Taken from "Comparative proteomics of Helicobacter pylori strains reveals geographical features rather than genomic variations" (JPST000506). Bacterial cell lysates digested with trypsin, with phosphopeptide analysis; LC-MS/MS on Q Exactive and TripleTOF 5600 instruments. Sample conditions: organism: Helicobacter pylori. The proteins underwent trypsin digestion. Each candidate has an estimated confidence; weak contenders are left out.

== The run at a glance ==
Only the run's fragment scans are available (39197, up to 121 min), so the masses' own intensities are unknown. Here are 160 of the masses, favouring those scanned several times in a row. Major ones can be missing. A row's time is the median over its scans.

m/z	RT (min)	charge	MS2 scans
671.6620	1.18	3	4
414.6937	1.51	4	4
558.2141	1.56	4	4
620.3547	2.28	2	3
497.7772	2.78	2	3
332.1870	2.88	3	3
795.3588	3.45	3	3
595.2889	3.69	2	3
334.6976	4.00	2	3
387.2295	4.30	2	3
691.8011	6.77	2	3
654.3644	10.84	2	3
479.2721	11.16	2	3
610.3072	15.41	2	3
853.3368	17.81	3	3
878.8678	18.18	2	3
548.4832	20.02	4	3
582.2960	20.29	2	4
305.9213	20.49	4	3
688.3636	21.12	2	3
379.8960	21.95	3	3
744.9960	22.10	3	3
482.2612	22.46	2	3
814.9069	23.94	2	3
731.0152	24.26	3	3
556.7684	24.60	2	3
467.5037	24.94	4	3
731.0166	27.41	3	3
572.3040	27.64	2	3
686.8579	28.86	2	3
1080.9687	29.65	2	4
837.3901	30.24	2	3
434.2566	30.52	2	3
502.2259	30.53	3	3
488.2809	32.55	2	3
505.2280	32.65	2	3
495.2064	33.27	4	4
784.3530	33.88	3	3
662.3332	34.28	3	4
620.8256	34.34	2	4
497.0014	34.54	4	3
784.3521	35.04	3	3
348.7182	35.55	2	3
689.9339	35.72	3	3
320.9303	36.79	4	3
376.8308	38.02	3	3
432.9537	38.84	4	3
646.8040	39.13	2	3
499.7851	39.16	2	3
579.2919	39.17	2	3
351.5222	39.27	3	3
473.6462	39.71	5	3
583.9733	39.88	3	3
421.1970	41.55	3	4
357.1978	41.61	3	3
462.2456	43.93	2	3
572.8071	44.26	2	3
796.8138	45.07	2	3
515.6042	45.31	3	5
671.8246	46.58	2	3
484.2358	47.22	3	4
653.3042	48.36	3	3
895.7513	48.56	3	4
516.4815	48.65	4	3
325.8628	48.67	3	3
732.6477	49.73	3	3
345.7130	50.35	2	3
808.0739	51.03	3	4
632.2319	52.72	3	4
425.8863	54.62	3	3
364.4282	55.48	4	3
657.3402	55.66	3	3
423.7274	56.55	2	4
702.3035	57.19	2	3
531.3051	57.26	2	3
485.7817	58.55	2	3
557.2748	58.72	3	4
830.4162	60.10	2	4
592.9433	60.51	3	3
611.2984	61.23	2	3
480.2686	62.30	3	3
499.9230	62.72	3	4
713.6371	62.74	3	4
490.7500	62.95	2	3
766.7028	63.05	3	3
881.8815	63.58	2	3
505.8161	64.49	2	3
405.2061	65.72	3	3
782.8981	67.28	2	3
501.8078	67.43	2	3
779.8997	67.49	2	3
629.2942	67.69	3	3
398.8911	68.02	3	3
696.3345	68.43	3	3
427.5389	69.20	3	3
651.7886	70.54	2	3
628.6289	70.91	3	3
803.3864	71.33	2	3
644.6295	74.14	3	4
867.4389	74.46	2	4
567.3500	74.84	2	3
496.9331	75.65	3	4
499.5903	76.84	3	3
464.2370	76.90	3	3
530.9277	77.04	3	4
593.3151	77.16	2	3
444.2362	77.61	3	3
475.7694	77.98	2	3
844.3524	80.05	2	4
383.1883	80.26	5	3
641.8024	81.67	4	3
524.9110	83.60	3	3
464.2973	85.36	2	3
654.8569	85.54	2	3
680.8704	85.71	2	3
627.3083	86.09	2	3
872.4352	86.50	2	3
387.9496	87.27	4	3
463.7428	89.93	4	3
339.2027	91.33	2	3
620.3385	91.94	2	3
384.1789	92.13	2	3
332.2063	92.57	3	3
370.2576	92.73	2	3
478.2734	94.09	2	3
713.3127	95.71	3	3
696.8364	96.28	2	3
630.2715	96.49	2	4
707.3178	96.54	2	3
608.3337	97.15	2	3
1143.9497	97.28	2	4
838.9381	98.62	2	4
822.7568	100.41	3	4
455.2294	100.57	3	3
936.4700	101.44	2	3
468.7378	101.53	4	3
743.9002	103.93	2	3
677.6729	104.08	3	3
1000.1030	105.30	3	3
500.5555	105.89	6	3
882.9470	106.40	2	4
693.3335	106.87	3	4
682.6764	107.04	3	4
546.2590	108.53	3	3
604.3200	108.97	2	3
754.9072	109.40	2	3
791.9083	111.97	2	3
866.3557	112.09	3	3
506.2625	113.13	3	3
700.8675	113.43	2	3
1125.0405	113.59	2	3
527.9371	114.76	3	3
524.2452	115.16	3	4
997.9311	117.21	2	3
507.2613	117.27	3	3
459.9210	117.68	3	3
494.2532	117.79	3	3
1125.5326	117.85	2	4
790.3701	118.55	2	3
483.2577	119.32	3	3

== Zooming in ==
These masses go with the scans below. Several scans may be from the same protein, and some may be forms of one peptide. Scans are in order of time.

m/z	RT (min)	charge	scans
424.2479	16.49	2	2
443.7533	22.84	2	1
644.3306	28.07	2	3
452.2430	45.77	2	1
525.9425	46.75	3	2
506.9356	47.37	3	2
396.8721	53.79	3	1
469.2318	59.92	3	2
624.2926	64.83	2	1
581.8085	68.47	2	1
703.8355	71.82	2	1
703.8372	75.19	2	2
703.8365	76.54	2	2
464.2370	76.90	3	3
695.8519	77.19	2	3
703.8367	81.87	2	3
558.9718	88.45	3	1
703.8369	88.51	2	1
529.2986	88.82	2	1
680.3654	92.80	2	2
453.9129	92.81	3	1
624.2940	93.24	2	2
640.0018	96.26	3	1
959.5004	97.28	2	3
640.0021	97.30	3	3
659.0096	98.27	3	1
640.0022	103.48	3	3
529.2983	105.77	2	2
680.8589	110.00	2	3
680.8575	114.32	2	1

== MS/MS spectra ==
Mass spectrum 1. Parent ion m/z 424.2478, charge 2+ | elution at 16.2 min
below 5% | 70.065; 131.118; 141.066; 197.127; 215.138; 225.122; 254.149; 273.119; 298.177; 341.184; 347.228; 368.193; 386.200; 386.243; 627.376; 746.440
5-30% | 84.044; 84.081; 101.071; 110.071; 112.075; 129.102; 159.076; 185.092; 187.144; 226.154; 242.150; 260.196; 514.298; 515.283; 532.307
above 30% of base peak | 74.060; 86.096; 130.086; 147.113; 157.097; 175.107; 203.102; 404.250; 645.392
Top candidate: TTLQGSLK (firm)
Source protein: Cag pathogenicity island protein (cagA, Q9RF16)
Labelled peaks: a1 (74.060); immonium Q-NH3 (84.044); immonium K-NH3 (84.081); immonium L/I (86.096); immonium Q (101.071); y1-H2O (129.102); y1-NH3 (130.086); y1 (147.113); a2 (175.107); b2-H2O (185.092); internal TL-CO (187.144); internal TL-H2O (197.127); b2 (203.102); internal TL (215.138); internal LQ (242.150); y2 (260.196); internal QGS (273.119); b3-H2O (298.177); y3 (347.228); internal LQGS (386.200); y4-H2O (386.243); y4 (404.250); y5-H2O (514.298); y5-NH3 (515.283); y5 (532.307); y6-H2O (627.376); y6 (645.392); y7 (746.440)

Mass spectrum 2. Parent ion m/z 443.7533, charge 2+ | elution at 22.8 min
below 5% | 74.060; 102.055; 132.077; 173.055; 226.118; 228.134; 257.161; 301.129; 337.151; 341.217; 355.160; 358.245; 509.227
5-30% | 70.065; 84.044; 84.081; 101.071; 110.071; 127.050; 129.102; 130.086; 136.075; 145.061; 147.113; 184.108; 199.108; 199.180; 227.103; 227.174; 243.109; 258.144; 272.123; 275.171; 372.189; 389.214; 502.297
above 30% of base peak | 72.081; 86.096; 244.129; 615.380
Top candidate: (+57.02)-DVIINQK (tentative); else (+57.02)-DVILNQK (tentative)
Mass alone cannot separate the I and L versions.
Source protein: Cag pathogenicity island protein (cagA, Q9RF16)
Labelled peaks (top candidate): immonium V (72.081); immonium Q-NH3 (84.044); immonium K-NH3 (84.081); immonium L/I (86.096); immonium Q (101.071); y1-H2O (129.102); y1-NH3 (130.086); a1 (145.061); y1 (147.113); b1 (173.055); internal II-CO (199.180); internal II (227.174); internal IN (228.134); internal NQ (243.109); a2 (244.129); y2-H2O (257.161); y2-NH3 (258.144); b2 (272.123); y2 (275.171); internal IIN (341.217); y3-NH3 (372.189); y3 (389.214); y4 (502.297); y5 (615.380)

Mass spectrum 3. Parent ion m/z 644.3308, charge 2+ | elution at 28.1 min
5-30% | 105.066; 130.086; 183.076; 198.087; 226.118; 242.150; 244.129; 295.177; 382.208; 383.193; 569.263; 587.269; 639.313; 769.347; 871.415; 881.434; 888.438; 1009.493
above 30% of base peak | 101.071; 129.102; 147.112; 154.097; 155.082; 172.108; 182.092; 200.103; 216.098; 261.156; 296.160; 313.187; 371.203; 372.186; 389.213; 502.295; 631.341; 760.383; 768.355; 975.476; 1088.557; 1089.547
Top candidate: QALSQEEIQNK (firm)
Source protein: Cag pathogenicity island protein (cagA, Q9RF16)
Labelled peaks: a1 (101.071); y1-H2O (129.102); y1-NH3 (130.086); y1 (147.112); a2 (172.108); b2-H2O (182.092); b2-NH3 (183.076); internal SQ-H2O (198.087); b2 (200.103); internal SQ (216.098); internal IQ (242.150); y2-NH3 (244.129); y2 (261.156); b3-H2O (295.177); b3-NH3 (296.160); b3 (313.187); y3-H2O (371.203); y3-NH3 (372.186); b4-H2O (382.208); b4-NH3 (383.193); y3 (389.213); y4 (502.295); y5 (631.341); b6-H2O (639.313); y6 (760.383); b7-H2O (768.355); y7-NH3 (871.415); b8-H2O (881.434); y7 (888.438); y8 (975.476); b9-H2O (1009.493); y9 (1088.557)

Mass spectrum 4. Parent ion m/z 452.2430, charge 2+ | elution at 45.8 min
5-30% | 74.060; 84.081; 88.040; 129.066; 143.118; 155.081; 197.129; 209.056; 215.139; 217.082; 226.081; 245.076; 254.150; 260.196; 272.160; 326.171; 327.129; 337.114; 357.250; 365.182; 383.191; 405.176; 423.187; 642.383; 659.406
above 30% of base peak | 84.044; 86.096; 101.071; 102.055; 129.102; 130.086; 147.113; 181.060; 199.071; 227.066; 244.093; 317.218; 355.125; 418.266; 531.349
Top candidate: EDQLTGLK (firm)
Source protein: Cag pathogenicity island protein (cagA, Q9RF16)
Labelled peaks: immonium T (74.060); immonium E-H2O (84.044); immonium K-NH3 (84.081); immonium L/I (86.096); immonium D (88.040); immonium Q (101.071); a1 (102.055); y1-H2O (129.102); y1-NH3 (130.086); y1 (147.113); internal LT-H2O (197.129); internal LT (215.139); a2 (217.082); b2-H2O (227.066); internal DQ (244.093); b2 (245.076); internal LTG-H2O (254.150); y2 (260.196); internal LTG (272.160); y3 (317.218); b3-H2O (355.125); y4 (418.266); y5 (531.349); y6-NH3 (642.383); y6 (659.406)

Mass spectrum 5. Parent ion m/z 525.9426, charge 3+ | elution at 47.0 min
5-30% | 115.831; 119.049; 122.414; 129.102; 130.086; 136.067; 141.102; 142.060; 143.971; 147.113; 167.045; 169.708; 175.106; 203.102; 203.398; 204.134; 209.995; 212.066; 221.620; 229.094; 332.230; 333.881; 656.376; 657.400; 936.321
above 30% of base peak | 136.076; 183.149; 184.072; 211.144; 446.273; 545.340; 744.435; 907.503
Top candidate: NNTEPIYAQVNK(+57.02)K (fair)
Source protein: Cag pathogenicity island protein (cagA, Q9RF16), if the peptide is right
Labelled peaks: y1-H2O (129.102); y1-NH3 (130.086); immonium Y (136.076); y1 (147.113); internal PI-CO (183.149); internal PI (211.144); b2-NH3 (212.066); b2 (229.094); y2 (332.230); y3 (446.273); y4 (545.340); y5-NH3 (656.376); y6 (744.435); y7 (907.503)

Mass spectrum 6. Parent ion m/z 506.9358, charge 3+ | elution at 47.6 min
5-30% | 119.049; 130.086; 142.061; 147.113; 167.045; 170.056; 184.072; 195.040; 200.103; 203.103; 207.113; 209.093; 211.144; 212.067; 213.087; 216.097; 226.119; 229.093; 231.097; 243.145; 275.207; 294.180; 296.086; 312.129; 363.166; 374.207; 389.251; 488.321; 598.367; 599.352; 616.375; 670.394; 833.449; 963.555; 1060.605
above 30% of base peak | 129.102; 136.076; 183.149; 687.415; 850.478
Top candidate: NNTEPIYAQVNKK (firm)
Source protein: Cag pathogenicity island protein (cagA, Q9RF16)
Labelled peaks: y1-H2O (129.102); y1-NH3 (130.086); immonium Y (136.076); y1 (147.113); internal PI-CO (183.149); internal AQ (200.103); internal TE-CO (203.103); internal PI (211.144); b2-NH3 (212.067); internal TE-H2O (213.087); internal NT (216.097); b2 (229.093); internal TE (231.097); internal NK (243.145); y2 (275.207); b3-H2O (312.129); internal YAQ (363.166); internal PIY (374.207); y3 (389.251); y4 (488.321); y5-NH3 (599.352); y5 (616.375); y6-NH3 (670.394); y6 (687.415); y7-NH3 (833.449); y7 (850.478); y8 (963.555); y9 (1060.605)

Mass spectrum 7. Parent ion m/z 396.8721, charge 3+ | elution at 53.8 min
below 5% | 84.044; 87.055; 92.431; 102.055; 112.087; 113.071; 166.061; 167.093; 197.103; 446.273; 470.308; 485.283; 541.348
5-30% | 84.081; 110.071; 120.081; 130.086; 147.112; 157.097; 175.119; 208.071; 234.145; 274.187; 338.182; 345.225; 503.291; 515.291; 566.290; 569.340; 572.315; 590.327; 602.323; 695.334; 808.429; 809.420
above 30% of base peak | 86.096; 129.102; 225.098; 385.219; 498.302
Top candidate: GVSHLEANFSK (firm)
Source protein: Cag pathogenicity island protein (cagA, Q9RF16)
Labelled peaks: immonium E-H2O (84.044); immonium K-NH3 (84.081); immonium L/I (86.096); immonium N (87.055); immonium E (102.055); immonium H (110.071); immonium F (120.081); a2 (129.102); y1-NH3 (130.086); y1 (147.112); b2 (157.097); internal SH-CO (197.103); internal SH (225.098); y2 (234.145); internal SHL (338.182); y5 (566.290); y6 (695.334); y7 (808.429)

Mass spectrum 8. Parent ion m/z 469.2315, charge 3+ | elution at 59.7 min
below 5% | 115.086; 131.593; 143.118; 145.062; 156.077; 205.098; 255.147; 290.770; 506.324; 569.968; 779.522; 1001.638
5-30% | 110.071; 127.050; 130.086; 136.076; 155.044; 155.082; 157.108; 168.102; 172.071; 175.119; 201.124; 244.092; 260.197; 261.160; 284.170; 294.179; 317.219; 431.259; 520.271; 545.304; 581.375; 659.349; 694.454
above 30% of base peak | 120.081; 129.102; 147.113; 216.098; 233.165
Top candidate: LFGNSNNNNNGLK (firm)
Source protein: Cag pathogenicity island protein (cagA, Q9RF16)
Labelled peaks: immonium F (120.081); y1-H2O (129.102); y1-NH3 (130.086); y1 (147.113); internal GN (172.071); internal FG (205.098); a2 (233.165); y2 (260.197); b2 (261.160); y3 (317.219); y4 (431.259); y5 (545.304); y6 (659.349)

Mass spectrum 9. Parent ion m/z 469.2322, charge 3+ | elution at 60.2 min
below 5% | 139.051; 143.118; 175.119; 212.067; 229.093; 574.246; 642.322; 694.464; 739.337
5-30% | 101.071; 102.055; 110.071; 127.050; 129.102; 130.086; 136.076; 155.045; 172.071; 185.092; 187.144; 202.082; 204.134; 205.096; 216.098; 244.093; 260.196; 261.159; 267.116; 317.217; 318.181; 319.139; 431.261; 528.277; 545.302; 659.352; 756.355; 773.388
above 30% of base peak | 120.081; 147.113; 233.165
The same precursor as scan 8. Shared peaks include that scan's b2, y1, y2, y3, y4, y5 and y6.
Top candidate: LFGNSNNNNNGLK (firm)
Source protein: Cag pathogenicity island protein (cagA, Q9RF16)
Labelled peaks: immonium F (120.081); y1-H2O (129.102); y1-NH3 (130.086); y1 (147.113); internal GN (172.071); internal NS (202.082); internal FG (205.096); internal NN (229.093); a2 (233.165); y2 (260.196); b2 (261.159); y3 (317.217); b3 (318.181); internal FGN (319.139); y4 (431.261); y5-NH3 (528.277); y5 (545.302); y6-NH3 (642.322); y6 (659.352); y7-NH3 (756.355); y7 (773.388)

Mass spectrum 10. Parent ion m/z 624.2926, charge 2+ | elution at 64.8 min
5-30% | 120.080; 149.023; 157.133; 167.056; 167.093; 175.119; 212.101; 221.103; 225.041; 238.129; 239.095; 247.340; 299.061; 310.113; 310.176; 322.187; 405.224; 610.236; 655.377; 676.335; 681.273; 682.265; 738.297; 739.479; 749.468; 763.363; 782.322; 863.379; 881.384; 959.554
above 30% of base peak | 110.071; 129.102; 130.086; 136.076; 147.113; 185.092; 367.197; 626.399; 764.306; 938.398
Top candidate: (+57.02)-HDWNATVGYK (speculative); else H(+57.02)DWNATVGYK (speculative); else HD(+57.02)WNATVGYK (speculative)
Same sequence; the site is what is uncertain.
Source protein: Cag pathogenicity island protein (cagA, Q9RF16), if the peptide is right
Labelled peaks (top candidate): immonium H (110.071); y1-H2O (129.102); y1-NH3 (130.086); immonium Y (136.076); y1 (147.113); a1 (167.093); b2 (310.113); y2 (310.176); y3 (367.197); b4 (610.236); b5 (681.273); b6-H2O (764.306); b6 (782.322); b7-H2O (863.379); b7 (881.384)

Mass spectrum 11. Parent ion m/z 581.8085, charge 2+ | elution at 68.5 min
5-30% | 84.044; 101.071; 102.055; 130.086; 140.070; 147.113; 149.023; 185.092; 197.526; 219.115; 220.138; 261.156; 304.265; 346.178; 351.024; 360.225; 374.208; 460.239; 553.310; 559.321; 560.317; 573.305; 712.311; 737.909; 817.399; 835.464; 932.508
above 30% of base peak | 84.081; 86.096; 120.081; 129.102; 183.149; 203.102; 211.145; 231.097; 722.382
Top candidate: TEPIYAQVNK (firm)
Source protein: Cag pathogenicity island protein (cagA, Q9RF16)
Labelled peaks: immonium E-H2O (84.044); immonium K-NH3 (84.081); immonium L/I (86.096); immonium Q (101.071); immonium E (102.055); y1-H2O (129.102); y1-NH3 (130.086); y1 (147.113); internal PI-CO (183.149); a2 (203.102); internal PI (211.145); b2 (231.097); y2 (261.156); y3 (360.225); internal PIY (374.208); y5 (559.321); internal PIYAQ (573.305); y6 (722.382); y7 (835.464)

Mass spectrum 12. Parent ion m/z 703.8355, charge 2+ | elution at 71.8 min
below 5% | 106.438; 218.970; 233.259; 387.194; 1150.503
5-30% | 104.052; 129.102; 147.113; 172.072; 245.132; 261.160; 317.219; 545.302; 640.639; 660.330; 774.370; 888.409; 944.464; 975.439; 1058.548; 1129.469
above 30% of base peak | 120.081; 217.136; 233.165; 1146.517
Top candidate: LFGNSNNDNNGLK (fair)
Source protein: Cag pathogenicity island protein (cagA, Q9RF16) (or a close relative), if the peptide is right
Labelled peaks: immonium F (120.081); y1-H2O (129.102); y1 (147.113); internal GN (172.072); a2 (233.165); b2 (261.160); y3 (317.219); y5 (545.302); y6 (660.330); y7 (774.370); y8 (888.409); y9 (975.439); b11-H2O (1129.469); y11 (1146.517)

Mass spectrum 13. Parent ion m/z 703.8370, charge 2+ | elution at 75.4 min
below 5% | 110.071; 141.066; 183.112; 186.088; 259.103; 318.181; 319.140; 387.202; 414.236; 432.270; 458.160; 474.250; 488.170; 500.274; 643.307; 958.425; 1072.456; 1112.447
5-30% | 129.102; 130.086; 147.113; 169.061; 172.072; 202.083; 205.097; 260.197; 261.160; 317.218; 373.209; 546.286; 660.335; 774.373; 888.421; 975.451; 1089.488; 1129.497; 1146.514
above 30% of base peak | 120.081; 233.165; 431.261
Top candidate: LFGNSNNNDNGLK (good)
Source protein: Cag pathogenicity island protein (cagA, Q9RF16) (or a close relative)
Labelled peaks: immonium F (120.081); y1-H2O (129.102); y1-NH3 (130.086); y1 (147.113); internal GN (172.072); internal NS (202.083); internal FG (205.097); a2 (233.165); internal GNS (259.103); y2 (260.197); b2 (261.160); y3 (317.218); b3 (318.181); internal FGN (319.140); y4-NH3 (414.236); y4 (431.261); internal NNND (458.160); y5 (546.286); y6-NH3 (643.307); y6 (660.335); y7 (774.373); y8 (888.421); y9-NH3 (958.425); y9 (975.451); b10-H2O (1072.456); y10 (1089.488); y11-NH3 (1129.497); y11 (1146.514)

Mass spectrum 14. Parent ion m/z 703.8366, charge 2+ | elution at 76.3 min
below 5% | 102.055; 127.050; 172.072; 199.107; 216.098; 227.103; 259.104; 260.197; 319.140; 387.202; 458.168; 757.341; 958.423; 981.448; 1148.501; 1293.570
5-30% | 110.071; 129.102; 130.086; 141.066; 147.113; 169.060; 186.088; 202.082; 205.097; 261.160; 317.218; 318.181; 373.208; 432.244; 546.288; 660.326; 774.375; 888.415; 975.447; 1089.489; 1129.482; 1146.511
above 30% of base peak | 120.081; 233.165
Top candidate: LFGNSNNNNDGLK (firm)
Source protein: Cag pathogenicity island protein (cagA, Q9RF16) (or a close relative)
Labelled peaks: immonium F (120.081); y1-H2O (129.102); y1-NH3 (130.086); y1 (147.113); internal GN (172.072); internal NS (202.082); internal FG (205.097); a2 (233.165); internal GNS (259.104); y2 (260.197); b2 (261.160); y3 (317.218); b3 (318.181); internal FGN (319.140); y4 (432.244); y5 (546.288); y6 (660.326); y7-NH3 (757.341); y7 (774.375); y8 (888.415); y9-NH3 (958.423); y10 (1089.489); y11 (1146.511); y12 (1293.570)

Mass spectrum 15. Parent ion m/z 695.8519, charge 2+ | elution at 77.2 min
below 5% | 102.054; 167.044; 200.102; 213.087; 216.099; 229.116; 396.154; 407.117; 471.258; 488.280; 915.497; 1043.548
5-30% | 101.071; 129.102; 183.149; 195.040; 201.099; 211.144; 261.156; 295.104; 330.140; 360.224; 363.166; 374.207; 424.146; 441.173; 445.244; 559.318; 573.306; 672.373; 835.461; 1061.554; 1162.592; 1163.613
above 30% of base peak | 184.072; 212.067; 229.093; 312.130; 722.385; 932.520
Compared with scan 6, this peptide measures about 128.10 Da lighter. The peaks in common include scan 6's b2. Shifted by that mass: scan 6's y3 to 261.156 (y2 here), y4 to 360.224 (y3 here), y5 to 488.280 (y4 here), y6 to 559.318 (y5 here), y7 to 722.385 (y6 here).
Top candidate: NNTEPIYAQVNK (firm)
Source protein: Cag pathogenicity island protein (cagA, Q9RF16)
Labelled peaks: immonium Q (101.071); immonium E (102.054); y1-H2O (129.102); internal PI-CO (183.149); internal AQ (200.102); a2 (201.099); internal PI (211.144); b2-NH3 (212.067); internal NT (216.099); b2 (229.093); y2 (261.156); b3-H2O (312.130); b3 (330.140); y3 (360.224); internal YAQ (363.166); internal PIY (374.207); b4-H2O (441.173); internal PIYA (445.244); y4-NH3 (471.258); y4 (488.280); y5 (559.318); internal PIYAQ (573.306); internal PIYAQV (672.373); y6 (722.385); y7 (835.461); y8-NH3 (915.497); y8 (932.520); y9-H2O (1043.548); y9 (1061.554); y10 (1162.592)

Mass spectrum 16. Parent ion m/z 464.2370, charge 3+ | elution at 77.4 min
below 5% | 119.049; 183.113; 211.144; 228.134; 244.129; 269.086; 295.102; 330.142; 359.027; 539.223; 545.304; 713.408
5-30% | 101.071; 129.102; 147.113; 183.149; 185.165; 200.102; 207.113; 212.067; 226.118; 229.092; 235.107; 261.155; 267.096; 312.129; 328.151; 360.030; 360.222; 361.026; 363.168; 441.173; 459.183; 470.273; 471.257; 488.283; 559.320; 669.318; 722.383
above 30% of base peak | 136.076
The same neutral mass as scan 15, in a different charge state and at about the same time. Shared peaks include that scan's b2, b3, y2, y3, y4, y5 and y6.
Top candidate: NNTEPIYAQVNK (firm)
Source protein: Cag pathogenicity island protein (cagA, Q9RF16)
Labelled peaks: immonium Q (101.071); y1-H2O (129.102); immonium Y (136.076); y1 (147.113); internal PI-CO (183.149); internal AQ (200.102); internal YA-CO (207.113); internal PI (211.144); b2-NH3 (212.067); internal QV (228.134); b2 (229.092); internal YA (235.107); y2-NH3 (244.129); y2 (261.155); b3-H2O (312.129); internal TEP (328.151); b3 (330.142); y3 (360.222); internal YAQ (363.168); b4-H2O (441.173); b4 (459.183); y4-H2O (470.273); y4-NH3 (471.257); y4 (488.283); y5 (559.320); b6 (669.318); y6 (722.383)

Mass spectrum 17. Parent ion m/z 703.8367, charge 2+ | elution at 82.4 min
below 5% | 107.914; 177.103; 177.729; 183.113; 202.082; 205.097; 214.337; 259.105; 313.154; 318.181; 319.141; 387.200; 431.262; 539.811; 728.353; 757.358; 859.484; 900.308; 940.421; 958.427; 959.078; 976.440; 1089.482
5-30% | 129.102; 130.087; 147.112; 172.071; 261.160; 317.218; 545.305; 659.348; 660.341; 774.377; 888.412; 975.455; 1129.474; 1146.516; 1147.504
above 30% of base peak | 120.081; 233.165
Top candidate: LFGNSNDNNNGLK (fair); else LFGNSNNDNNGLK (speculative)
Another sequence also explains some of the peaks.
Source protein: Cag pathogenicity island protein (cagA, Q9RF16) (or a close relative), if the peptide is right
Labelled peaks (top candidate): immonium F (120.081); y1-H2O (129.102); y1-NH3 (130.087); y1 (147.112); internal GN (172.071); internal FG-CO (177.103); internal NS (202.082); internal FG (205.097); a2 (233.165); internal GNS (259.105); b2 (261.160); y3 (317.218); b3 (318.181); internal FGN (319.141); y4 (431.262); y5 (545.305); y6 (659.348); y7 (774.377); y8 (888.412); y9-NH3 (958.427); y9 (975.455); y10 (1089.482); b11-H2O (1129.474); y11 (1146.516)

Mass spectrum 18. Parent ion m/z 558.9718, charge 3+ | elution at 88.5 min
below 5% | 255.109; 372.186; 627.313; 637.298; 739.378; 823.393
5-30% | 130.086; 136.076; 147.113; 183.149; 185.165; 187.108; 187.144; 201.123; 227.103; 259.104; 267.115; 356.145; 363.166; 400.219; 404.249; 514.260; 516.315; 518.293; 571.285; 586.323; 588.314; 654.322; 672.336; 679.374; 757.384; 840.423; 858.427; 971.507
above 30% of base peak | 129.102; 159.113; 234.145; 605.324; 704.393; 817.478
Top candidate: SVKN(+0.98)GVNGTLVSNGLSK (fair); else SVKNGVN(+0.98)GTLVSNGLSK (speculative)
Same sequence; the site is what is uncertain.
Source protein: Cag pathogenicity island protein (cagA, Q9RF16)
Labelled peaks (top candidate): y1-H2O (129.102); y1-NH3 (130.086); y1 (147.113); a2 (159.113); b2 (187.108); internal LS (201.123); y2 (234.145); internal SNG (259.104); internal VNGT (372.186); internal VKN(+0.98)G (400.219); y4 (404.249); y5 (518.293); b6 (586.323); y6 (605.324); y7 (704.393); b8-H2O (739.378); b8 (757.384); y8 (817.478); b9-H2O (840.423); b9 (858.427); b10 (971.507)

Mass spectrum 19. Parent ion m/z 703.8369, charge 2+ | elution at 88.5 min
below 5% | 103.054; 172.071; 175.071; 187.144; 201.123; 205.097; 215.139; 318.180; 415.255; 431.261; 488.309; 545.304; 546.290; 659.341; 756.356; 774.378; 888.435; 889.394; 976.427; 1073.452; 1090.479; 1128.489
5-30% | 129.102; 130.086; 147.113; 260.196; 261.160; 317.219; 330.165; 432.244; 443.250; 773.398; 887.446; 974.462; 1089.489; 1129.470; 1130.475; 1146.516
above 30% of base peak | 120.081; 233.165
Relative to scan 9, this peptide measures about 0.98 Da heavier. The peaks in common include scan 9's b3, y1, y2, y3, y4, y5, y6 and y7.
Top candidate: LFGN(+0.98)SNNNNNGLK (good); else LFGNSDNNNNGLK (speculative)
Another sequence also explains some of the peaks.
Source protein: Cag pathogenicity island protein (cagA, Q9RF16)
Labelled peaks (top candidate): immonium F (120.081); y1-H2O (129.102); y1-NH3 (130.086); y1 (147.113); internal NG (172.071); internal FG (205.097); a2 (233.165); y2 (260.196); b2 (261.160); y3 (317.219); b3 (318.180); y4 (431.261); y5 (545.304); y6 (659.341); y7-NH3 (756.356); y7 (773.398); y8 (887.446); y9 (974.462); b9 (976.427); y10 (1089.489); y11-H2O (1128.489); b11-H2O (1129.470); b11-H2O M+1 (1130.475); y11 (1146.516)

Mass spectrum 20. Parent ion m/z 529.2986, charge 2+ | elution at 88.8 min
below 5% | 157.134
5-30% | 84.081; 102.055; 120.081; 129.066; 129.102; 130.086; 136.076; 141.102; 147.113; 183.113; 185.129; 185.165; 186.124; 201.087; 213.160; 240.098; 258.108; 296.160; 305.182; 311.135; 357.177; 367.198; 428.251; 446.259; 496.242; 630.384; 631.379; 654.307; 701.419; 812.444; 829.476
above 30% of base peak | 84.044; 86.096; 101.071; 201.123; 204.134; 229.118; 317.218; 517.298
Top candidate: VEQALAE(+57.02)LK (speculative); else VEQALAELK(+57.02) (speculative)
Same sequence; the site is what is uncertain.
Source protein: Cag pathogenicity island protein (cagA, Q9RF16), if the peptide is right
Labelled peaks (top candidate): immonium E-H2O (84.044); immonium K-NH3 (84.081); immonium L/I (86.096); immonium Q (101.071); immonium E (102.055); y1-H2O (129.102); y1-NH3 (130.086); y1 (147.113); internal AL-CO (157.134); internal AL (185.129); a2 (201.123); b2 (229.118); internal EQ-H2O (240.098); internal EQ (258.108); b3 (357.177); y3-H2O (428.251); y3 (446.259); y4 (517.298); y5 (630.384); y6 (701.419); y7-NH3 (812.444); y7 (829.476)

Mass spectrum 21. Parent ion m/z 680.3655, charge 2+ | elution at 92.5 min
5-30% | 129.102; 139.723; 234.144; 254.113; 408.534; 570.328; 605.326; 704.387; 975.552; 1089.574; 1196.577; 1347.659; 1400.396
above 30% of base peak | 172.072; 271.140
Top candidate: NGVNGTLVSNGLSK (good)
Source protein: Cag pathogenicity island protein (cagA, Q9RF16)
Labelled peaks: y1-H2O (129.102); b2 (172.072); y2 (234.144); b3-NH3 (254.113); b3 (271.140); y6 (605.326); y7 (704.387); y10 (975.552); y11 (1089.574); b13-NH3 (1196.577)

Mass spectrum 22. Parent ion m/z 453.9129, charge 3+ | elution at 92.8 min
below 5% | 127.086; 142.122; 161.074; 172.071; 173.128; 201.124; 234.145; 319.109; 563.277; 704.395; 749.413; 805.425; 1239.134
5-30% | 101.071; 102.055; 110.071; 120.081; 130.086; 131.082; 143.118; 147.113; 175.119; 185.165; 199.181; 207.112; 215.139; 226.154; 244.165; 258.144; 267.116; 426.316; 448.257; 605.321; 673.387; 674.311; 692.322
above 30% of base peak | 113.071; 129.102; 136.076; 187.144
The same neutral mass as scan 21, in a different charge state and at about the same time. Shared peaks include scan 21's b2, y2, y6 and y7.
Top candidate: NGVNGTLVSNGLSK (good)
Source protein: Cag pathogenicity island protein (cagA, Q9RF16)
Labelled peaks: y1-H2O (129.102); y1-NH3 (130.086); y1 (147.113); b2 (172.071); y2 (234.145); y6 (605.321); y7 (704.395)

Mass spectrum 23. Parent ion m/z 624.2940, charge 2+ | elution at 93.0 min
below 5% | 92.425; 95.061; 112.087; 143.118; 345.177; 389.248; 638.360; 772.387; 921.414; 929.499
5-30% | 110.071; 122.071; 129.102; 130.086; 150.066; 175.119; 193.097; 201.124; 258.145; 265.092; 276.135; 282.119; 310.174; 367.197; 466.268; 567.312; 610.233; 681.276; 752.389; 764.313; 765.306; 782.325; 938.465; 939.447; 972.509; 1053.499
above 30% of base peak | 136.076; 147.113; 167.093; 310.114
Top candidate: (+57.02)-HDWNATVGYK (fair); else H(+57.02)DWNATVGYK (speculative)
Same sequence; the site is what is uncertain.
Source protein: Cag pathogenicity island protein (cagA, Q9RF16)
Labelled peaks (top candidate): immonium H (110.071); y1-H2O (129.102); y1-NH3 (130.086); immonium Y (136.076); y1 (147.113); a1 (167.093); internal TV (201.124); internal TVG (258.145); a2 (282.119); b2 (310.114); y2 (310.174); y3 (367.197); y4 (466.268); y5 (567.312); b4 (610.233); y6 (638.360); b5 (681.276); y7 (752.389); b6-H2O (764.313); b6-NH3 (765.306); b6 (782.325); y8 (938.465); y9 (1053.499)

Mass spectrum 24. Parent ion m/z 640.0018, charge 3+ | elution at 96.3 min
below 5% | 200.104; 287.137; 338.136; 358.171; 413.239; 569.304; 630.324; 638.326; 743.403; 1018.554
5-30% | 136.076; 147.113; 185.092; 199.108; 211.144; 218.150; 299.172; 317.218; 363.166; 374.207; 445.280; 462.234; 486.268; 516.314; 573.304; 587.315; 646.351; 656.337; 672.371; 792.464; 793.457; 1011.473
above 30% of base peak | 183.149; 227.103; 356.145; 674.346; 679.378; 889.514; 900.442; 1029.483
Top candidate: KTGQATSPEEPIYAQVAK (firm)
Source protein: Cag pathogenicity island protein (cagA, Q9RF16)
Labelled peaks: immonium Y (136.076); y1 (147.113); internal PI-CO (183.149); internal SP (185.092); internal PE-CO (199.108); internal QA (200.104); internal PI (211.144); y2 (218.150); internal PE (227.103); internal TGQ (287.137); internal AQV (299.172); y3 (317.218); internal PEE-H2O (338.136); internal PEE (356.145); internal TGQA (358.171); internal YAQ (363.166); internal PIY (374.207); y4 (445.280); internal YAQV (462.234); b5 (486.268); y5 (516.314); b6-H2O (569.304); internal PIYAQ (573.304); b6 (587.315); a7 (646.351); b7-H2O (656.337); internal PIYAQV (672.371); b7 (674.346); y6 (679.378); y7 (792.464); y8 (889.514); b9 (900.442); b10-H2O (1011.473); y9 (1018.554); b10 (1029.483)

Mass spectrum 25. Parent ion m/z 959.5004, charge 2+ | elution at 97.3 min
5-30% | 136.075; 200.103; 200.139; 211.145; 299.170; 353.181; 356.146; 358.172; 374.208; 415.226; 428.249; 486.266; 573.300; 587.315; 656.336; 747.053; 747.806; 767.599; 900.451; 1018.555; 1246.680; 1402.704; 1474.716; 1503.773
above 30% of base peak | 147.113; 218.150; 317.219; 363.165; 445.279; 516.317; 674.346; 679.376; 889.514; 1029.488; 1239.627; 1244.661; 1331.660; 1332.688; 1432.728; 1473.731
Same neutral mass as scan 24, in a different charge state. Shared peaks include scan 24's y1, y2, y3, y4, y5, y6, y8 and y9.
Top candidate: KTGQATSPEEPIYAQVAK (firm)
Source protein: Cag pathogenicity island protein (cagA, Q9RF16)
Labelled peaks: immonium Y (136.075); y1 (147.113); internal QA (200.103); y2-H2O (200.139); internal PI (211.145); y2 (218.150); internal AQV (299.170); y3 (317.219); internal PEE (356.146); internal TGQA (358.172); internal YAQ (363.165); internal PIY (374.208); b4 (415.226); y4-NH3 (428.249); y4 (445.279); b5 (486.266); y5 (516.317); internal PIYAQ (573.300); b6 (587.315); b7-H2O (656.336); b7 (674.346); y6 (679.376); y8 (889.514); b9 (900.451); y9 (1018.555); b10 (1029.488); b12 (1239.627); y11 (1244.661); y12 (1331.660); b13 (1402.704); y13 (1432.728); b14 (1473.731); y14 (1503.773)

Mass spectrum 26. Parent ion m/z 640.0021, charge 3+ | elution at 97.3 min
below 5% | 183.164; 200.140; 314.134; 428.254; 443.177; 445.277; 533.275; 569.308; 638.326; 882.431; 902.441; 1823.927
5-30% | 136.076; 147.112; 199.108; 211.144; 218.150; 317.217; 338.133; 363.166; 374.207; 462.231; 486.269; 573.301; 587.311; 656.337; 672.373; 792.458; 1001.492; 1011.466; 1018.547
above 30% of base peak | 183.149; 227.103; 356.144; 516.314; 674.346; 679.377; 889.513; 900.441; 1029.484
The same precursor as scan 24. Shared peaks include scan 24's y2, y3, y4, y5, y6, y7, y8 and y9.
Top candidate: KTGQATSPEEPIYAQVAK (firm)
Source protein: Cag pathogenicity island protein (cagA, Q9RF16)
Labelled peaks: immonium Y (136.076); y1 (147.112); internal PI-CO (183.149); internal PE-CO (199.108); y2-H2O (200.140); internal PI (211.144); y2 (218.150); internal PE (227.103); internal SPE (314.134); y3 (317.217); internal PEE-H2O (338.133); internal PEE (356.144); internal YAQ (363.166); internal PIY (374.207); y4-NH3 (428.254); internal SPEE (443.177); y4 (445.277); internal YAQV (462.231); b5 (486.269); y5 (516.314); b6-H2O (569.308); internal PIYAQ (573.301); b6 (587.311); b7-H2O (656.337); internal PIYAQV (672.373); b7 (674.346); y6 (679.377); y7 (792.458); b9-H2O (882.431); y8 (889.513); b9 (900.441); a10 (1001.492); b10-H2O (1011.466); y9 (1018.547); b10 (1029.484)

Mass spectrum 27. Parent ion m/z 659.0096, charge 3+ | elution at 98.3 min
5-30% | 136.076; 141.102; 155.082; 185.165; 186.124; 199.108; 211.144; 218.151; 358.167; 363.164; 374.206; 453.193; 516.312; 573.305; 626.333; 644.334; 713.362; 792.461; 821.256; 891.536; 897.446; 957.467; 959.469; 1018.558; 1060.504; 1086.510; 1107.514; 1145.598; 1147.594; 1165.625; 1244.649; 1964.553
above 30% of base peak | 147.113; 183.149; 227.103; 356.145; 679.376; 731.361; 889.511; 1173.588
Relative to scan 25, the neutral mass is about 57.02 Da heavier. Shared peaks include scan 25's y1, y2, y5, y6, y8, y9 and y11. Shifted by that mass: scan 25's b6 to 644.334, b7 to 731.361, b9 to 957.467, b10 to 1086.510.
Top candidate: (+57.02)-KTGQATSPEEPIYAQVAK (fair); else K(+57.02)TGQATSPEEPIYAQVAK (speculative)
Same sequence; the site is what is uncertain.
Source protein: Cag pathogenicity island protein (cagA, Q9RF16)
Labelled peaks (top candidate): immonium Y (136.076); y1 (147.113); internal PI-CO (183.149); b1 (186.124); internal PE-CO (199.108); internal PI (211.144); y2 (218.151); internal PE (227.103); internal PEE (356.145); internal YAQ (363.164); internal PIY (374.206); y5 (516.312); internal PIYAQ (573.305); b6-H2O (626.333); b6 (644.334); y6 (679.376); b7-H2O (713.362); b7 (731.361); y7 (792.461); y8 (889.511); b9 (957.467); y9 (1018.558); b10 (1086.510); y10 (1147.594); y11 (1244.649)

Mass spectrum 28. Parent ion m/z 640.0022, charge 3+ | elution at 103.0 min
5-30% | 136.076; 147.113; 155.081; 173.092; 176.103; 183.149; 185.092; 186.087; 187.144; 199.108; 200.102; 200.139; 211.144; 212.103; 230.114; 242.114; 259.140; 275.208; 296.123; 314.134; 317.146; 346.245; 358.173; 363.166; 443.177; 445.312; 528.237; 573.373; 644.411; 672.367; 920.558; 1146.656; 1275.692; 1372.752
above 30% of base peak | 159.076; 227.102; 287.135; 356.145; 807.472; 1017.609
Top candidate: TGQATSPEEPIYAQVAKK (firm)
Source protein: Cag pathogenicity island protein (cagA, Q9RF16)
Labelled peaks: immonium Y (136.076); y1 (147.113); internal AT-H2O (155.081); b2 (159.076); internal AT (173.092); internal PI-CO (183.149); internal SP (185.092); internal GQ (186.087); internal PE-CO (199.108); internal QA (200.102); internal AK (200.139); internal PI (211.144); internal PE (227.102); a3 (259.140); y2 (275.208); b3 (287.135); internal SPE-H2O (296.123); internal SPE (314.134); y3 (346.245); internal PEE (356.145); b4 (358.173); internal YAQ (363.166); internal SPEE (443.177); y4 (445.312); b6-H2O (528.237); y5 (573.373); y6 (644.411); internal PIYAQV (672.367); y7 (807.472); y8 (920.558); y9 (1017.609); y10 (1146.656); y11 (1275.692); y12 (1372.752)

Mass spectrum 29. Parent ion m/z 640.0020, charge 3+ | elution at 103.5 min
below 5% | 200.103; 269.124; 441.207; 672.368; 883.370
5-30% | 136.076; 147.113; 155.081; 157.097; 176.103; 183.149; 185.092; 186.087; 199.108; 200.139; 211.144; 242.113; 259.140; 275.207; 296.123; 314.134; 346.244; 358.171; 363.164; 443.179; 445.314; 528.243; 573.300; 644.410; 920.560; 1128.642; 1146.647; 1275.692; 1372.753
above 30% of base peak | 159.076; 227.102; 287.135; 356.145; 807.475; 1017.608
The same precursor as scan 28. Shared peaks include that scan's y4, y6, y7, y8, y9, y10, y11 and y12.
Top candidate: TGQATSPEEPIYAQVAKK (firm)
Source protein: Cag pathogenicity island protein (cagA, Q9RF16)
Labelled peaks: immonium Y (136.076); y1 (147.113); internal SP-CO (157.097); b2 (159.076); internal PI-CO (183.149); internal SP (185.092); internal GQ (186.087); internal PE-CO (199.108); internal QA (200.103); internal AK (200.139); internal PI (211.144); internal PE (227.102); a3 (259.140); b3-H2O (269.124); y2 (275.207); b3 (287.135); internal SPE-H2O (296.123); internal SPE (314.134); y3 (346.244); internal PEE (356.145); b4 (358.171); internal YAQ (363.164); b5-H2O (441.207); internal SPEE (443.179); y4 (445.314); b6-H2O (528.243); internal PIYAQ (573.300); y6 (644.410); internal PIYAQV (672.368); y7 (807.475); b9-H2O (883.370); y8 (920.560); y9 (1017.608); y10-H2O (1128.642); y10 (1146.647); y11 (1275.692); y12 (1372.753)

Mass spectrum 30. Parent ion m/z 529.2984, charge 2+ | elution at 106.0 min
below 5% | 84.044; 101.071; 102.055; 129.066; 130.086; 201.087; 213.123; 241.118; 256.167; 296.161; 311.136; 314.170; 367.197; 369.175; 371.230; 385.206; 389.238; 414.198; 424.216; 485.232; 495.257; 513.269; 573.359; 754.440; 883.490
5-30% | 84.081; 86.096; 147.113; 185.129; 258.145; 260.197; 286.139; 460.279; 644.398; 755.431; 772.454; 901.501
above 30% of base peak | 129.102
Top candidate: (+57.02)-VEQALAELK (good)
Source protein: Cag pathogenicity island protein (cagA, Q9RF16)
Labelled peaks: immonium E-H2O (84.044); immonium K-NH3 (84.081); immonium L/I (86.096); immonium Q (101.071); immonium E (102.055); a1 (129.102); y1-NH3 (130.086); y1 (147.113); internal AL (185.129); internal AE (201.087); internal ALA (256.167); a2 (258.145); y2 (260.197); b2 (286.139); internal LAE-H2O (296.161); internal LAE (314.170); y3-H2O (371.230); internal ALAE (385.206); y3 (389.238); b3 (414.198); y4 (460.279); b4 (485.232); y5 (573.359); y6 (644.398); y7-H2O (754.440); y7-NH3 (755.431); y7 (772.454); y8-H2O (883.490); y8 (901.501)

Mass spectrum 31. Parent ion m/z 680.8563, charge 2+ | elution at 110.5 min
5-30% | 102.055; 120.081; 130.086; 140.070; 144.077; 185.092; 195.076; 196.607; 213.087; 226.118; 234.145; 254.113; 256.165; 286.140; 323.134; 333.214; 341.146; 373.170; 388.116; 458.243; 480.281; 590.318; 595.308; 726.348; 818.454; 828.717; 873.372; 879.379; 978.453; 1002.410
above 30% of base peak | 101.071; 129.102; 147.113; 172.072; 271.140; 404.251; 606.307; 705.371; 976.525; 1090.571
Against scan 22, the neutral mass is about 0.98 Da heavier. Shared peaks include scan 22's b2, y1 and y2. Moved by the same mass: that scan's y6 to 606.307, y7 to 705.371.
Top candidate: NGVNGTLVSN(+0.98)GLSK (firm)
Source protein: Cag pathogenicity island protein (cagA, Q9RF16)
Labelled peaks: y1-H2O (129.102); y1-NH3 (130.086); a2 (144.077); y1 (147.113); b2 (172.072); y2 (234.145); b3-NH3 (254.113); b3 (271.140); internal N(+0.98)GL (286.140); internal SN(+0.98)GL (373.170); y4 (404.251); y6 (606.307); y7 (705.371); y8 (818.454); y10 (976.525); y11 (1090.571)

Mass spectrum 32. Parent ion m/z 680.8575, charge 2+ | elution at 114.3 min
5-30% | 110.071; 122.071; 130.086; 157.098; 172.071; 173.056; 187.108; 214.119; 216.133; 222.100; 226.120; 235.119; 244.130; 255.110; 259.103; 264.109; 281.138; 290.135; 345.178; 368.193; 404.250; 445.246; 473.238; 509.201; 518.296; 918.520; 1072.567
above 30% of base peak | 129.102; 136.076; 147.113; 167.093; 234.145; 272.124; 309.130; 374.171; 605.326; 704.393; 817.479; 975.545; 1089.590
Same precursor as scan 31, but 4 min later. A modification may sit on another residue here, which would move the fragments between the two sites. The peaks in common include scan 31's y1, y2 and y4.
Top candidate: N(+0.98)GVNGTLVSNGLSK (good)
Source protein: Cag pathogenicity island protein (cagA, Q9RF16)
Labelled peaks: y1-H2O (129.102); y1-NH3 (130.086); y1 (147.113); internal GV (157.098); internal NG (172.071); b2 (173.056); internal VS (187.108); internal VN (214.119); y2-H2O (216.133); y2 (234.145); a3 (244.130); internal SNG (259.103); b3 (272.124); y4 (404.250); y5 (518.296); y6 (605.326); y7 (704.393); y8 (817.479); y9 (918.520); y10 (975.545); y11-NH3 (1072.567); y11 (1089.590)

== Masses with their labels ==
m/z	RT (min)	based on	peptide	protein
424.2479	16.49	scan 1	TTLQGSLK	cagA
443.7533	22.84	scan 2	(+57.02)-DVIINQK (I or L uncertain)	cagA
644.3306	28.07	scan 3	QALSQEEIQNK	cagA
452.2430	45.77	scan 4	EDQLTGLK	cagA
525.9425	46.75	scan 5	NNTEPIYAQVNK(+57.02)K (uncertain)	cagA, if the peptide is right
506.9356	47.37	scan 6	NNTEPIYAQVNKK	cagA
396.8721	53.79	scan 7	GVSHLEANFSK	cagA
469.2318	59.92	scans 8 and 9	LFGNSNNNNNGLK	cagA
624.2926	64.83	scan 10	(+57.02)-HDWNATVGYK (only a guess)	cagA, if the peptide is right
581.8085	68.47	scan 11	TEPIYAQVNK	cagA
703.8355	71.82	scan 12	LFGNSNNDNNGLK (uncertain)	cagA (or a close relative), if the peptide is right
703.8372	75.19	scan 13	LFGNSNNNDNGLK	cagA (or a close relative)
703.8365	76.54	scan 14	LFGNSNNNNDGLK	cagA (or a close relative)
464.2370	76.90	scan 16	NNTEPIYAQVNK	cagA
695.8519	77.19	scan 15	NNTEPIYAQVNK	cagA
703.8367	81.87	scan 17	LFGNSNDNNNGLK (uncertain)	cagA (or a close relative), if the peptide is right
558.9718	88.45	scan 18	SVKN(+0.98)GVNGTLVSNGLSK (site uncertain)	cagA
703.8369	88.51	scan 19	LFGN(+0.98)SNNNNNGLK	cagA
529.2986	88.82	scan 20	VEQALAE(+57.02)LK (only a guess)	cagA, if the peptide is right
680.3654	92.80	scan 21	NGVNGTLVSNGLSK	cagA
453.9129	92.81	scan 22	NGVNGTLVSNGLSK	cagA
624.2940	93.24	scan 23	(+57.02)-HDWNATVGYK (site uncertain)	cagA
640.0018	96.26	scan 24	KTGQATSPEEPIYAQVAK	cagA
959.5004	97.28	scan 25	KTGQATSPEEPIYAQVAK	cagA
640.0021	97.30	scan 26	KTGQATSPEEPIYAQVAK	cagA
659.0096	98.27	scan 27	(+57.02)-KTGQATSPEEPIYAQVAK (site uncertain)	cagA
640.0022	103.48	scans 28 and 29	TGQATSPEEPIYAQVAKK	cagA
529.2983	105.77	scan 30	(+57.02)-VEQALAELK	cagA
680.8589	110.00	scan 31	NGVNGTLVSN(+0.98)GLSK	cagA
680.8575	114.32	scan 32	N(+0.98)GVNGTLVSNGLSK	cagA

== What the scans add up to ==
- Scans 1, 2, 3, 4, 6, 7, 8, 9, 11, 13, 14, 15, 16, 18, 19, 21, 22, 23, 24, 25, 26, 27, 28, 29, 30, 31 and 32: 17 peptides of Cag pathogenicity island protein (cagA, Q9RF16). These scans cover residues 330-339, 379-397, 488-495, 525-535, 774-780, 804-812, 827-843 and 864-908 of its 1173 residues. 2 of the peptides could also come from a close relative. Scans 5, 10, 12, 17 and 20 may belong here too.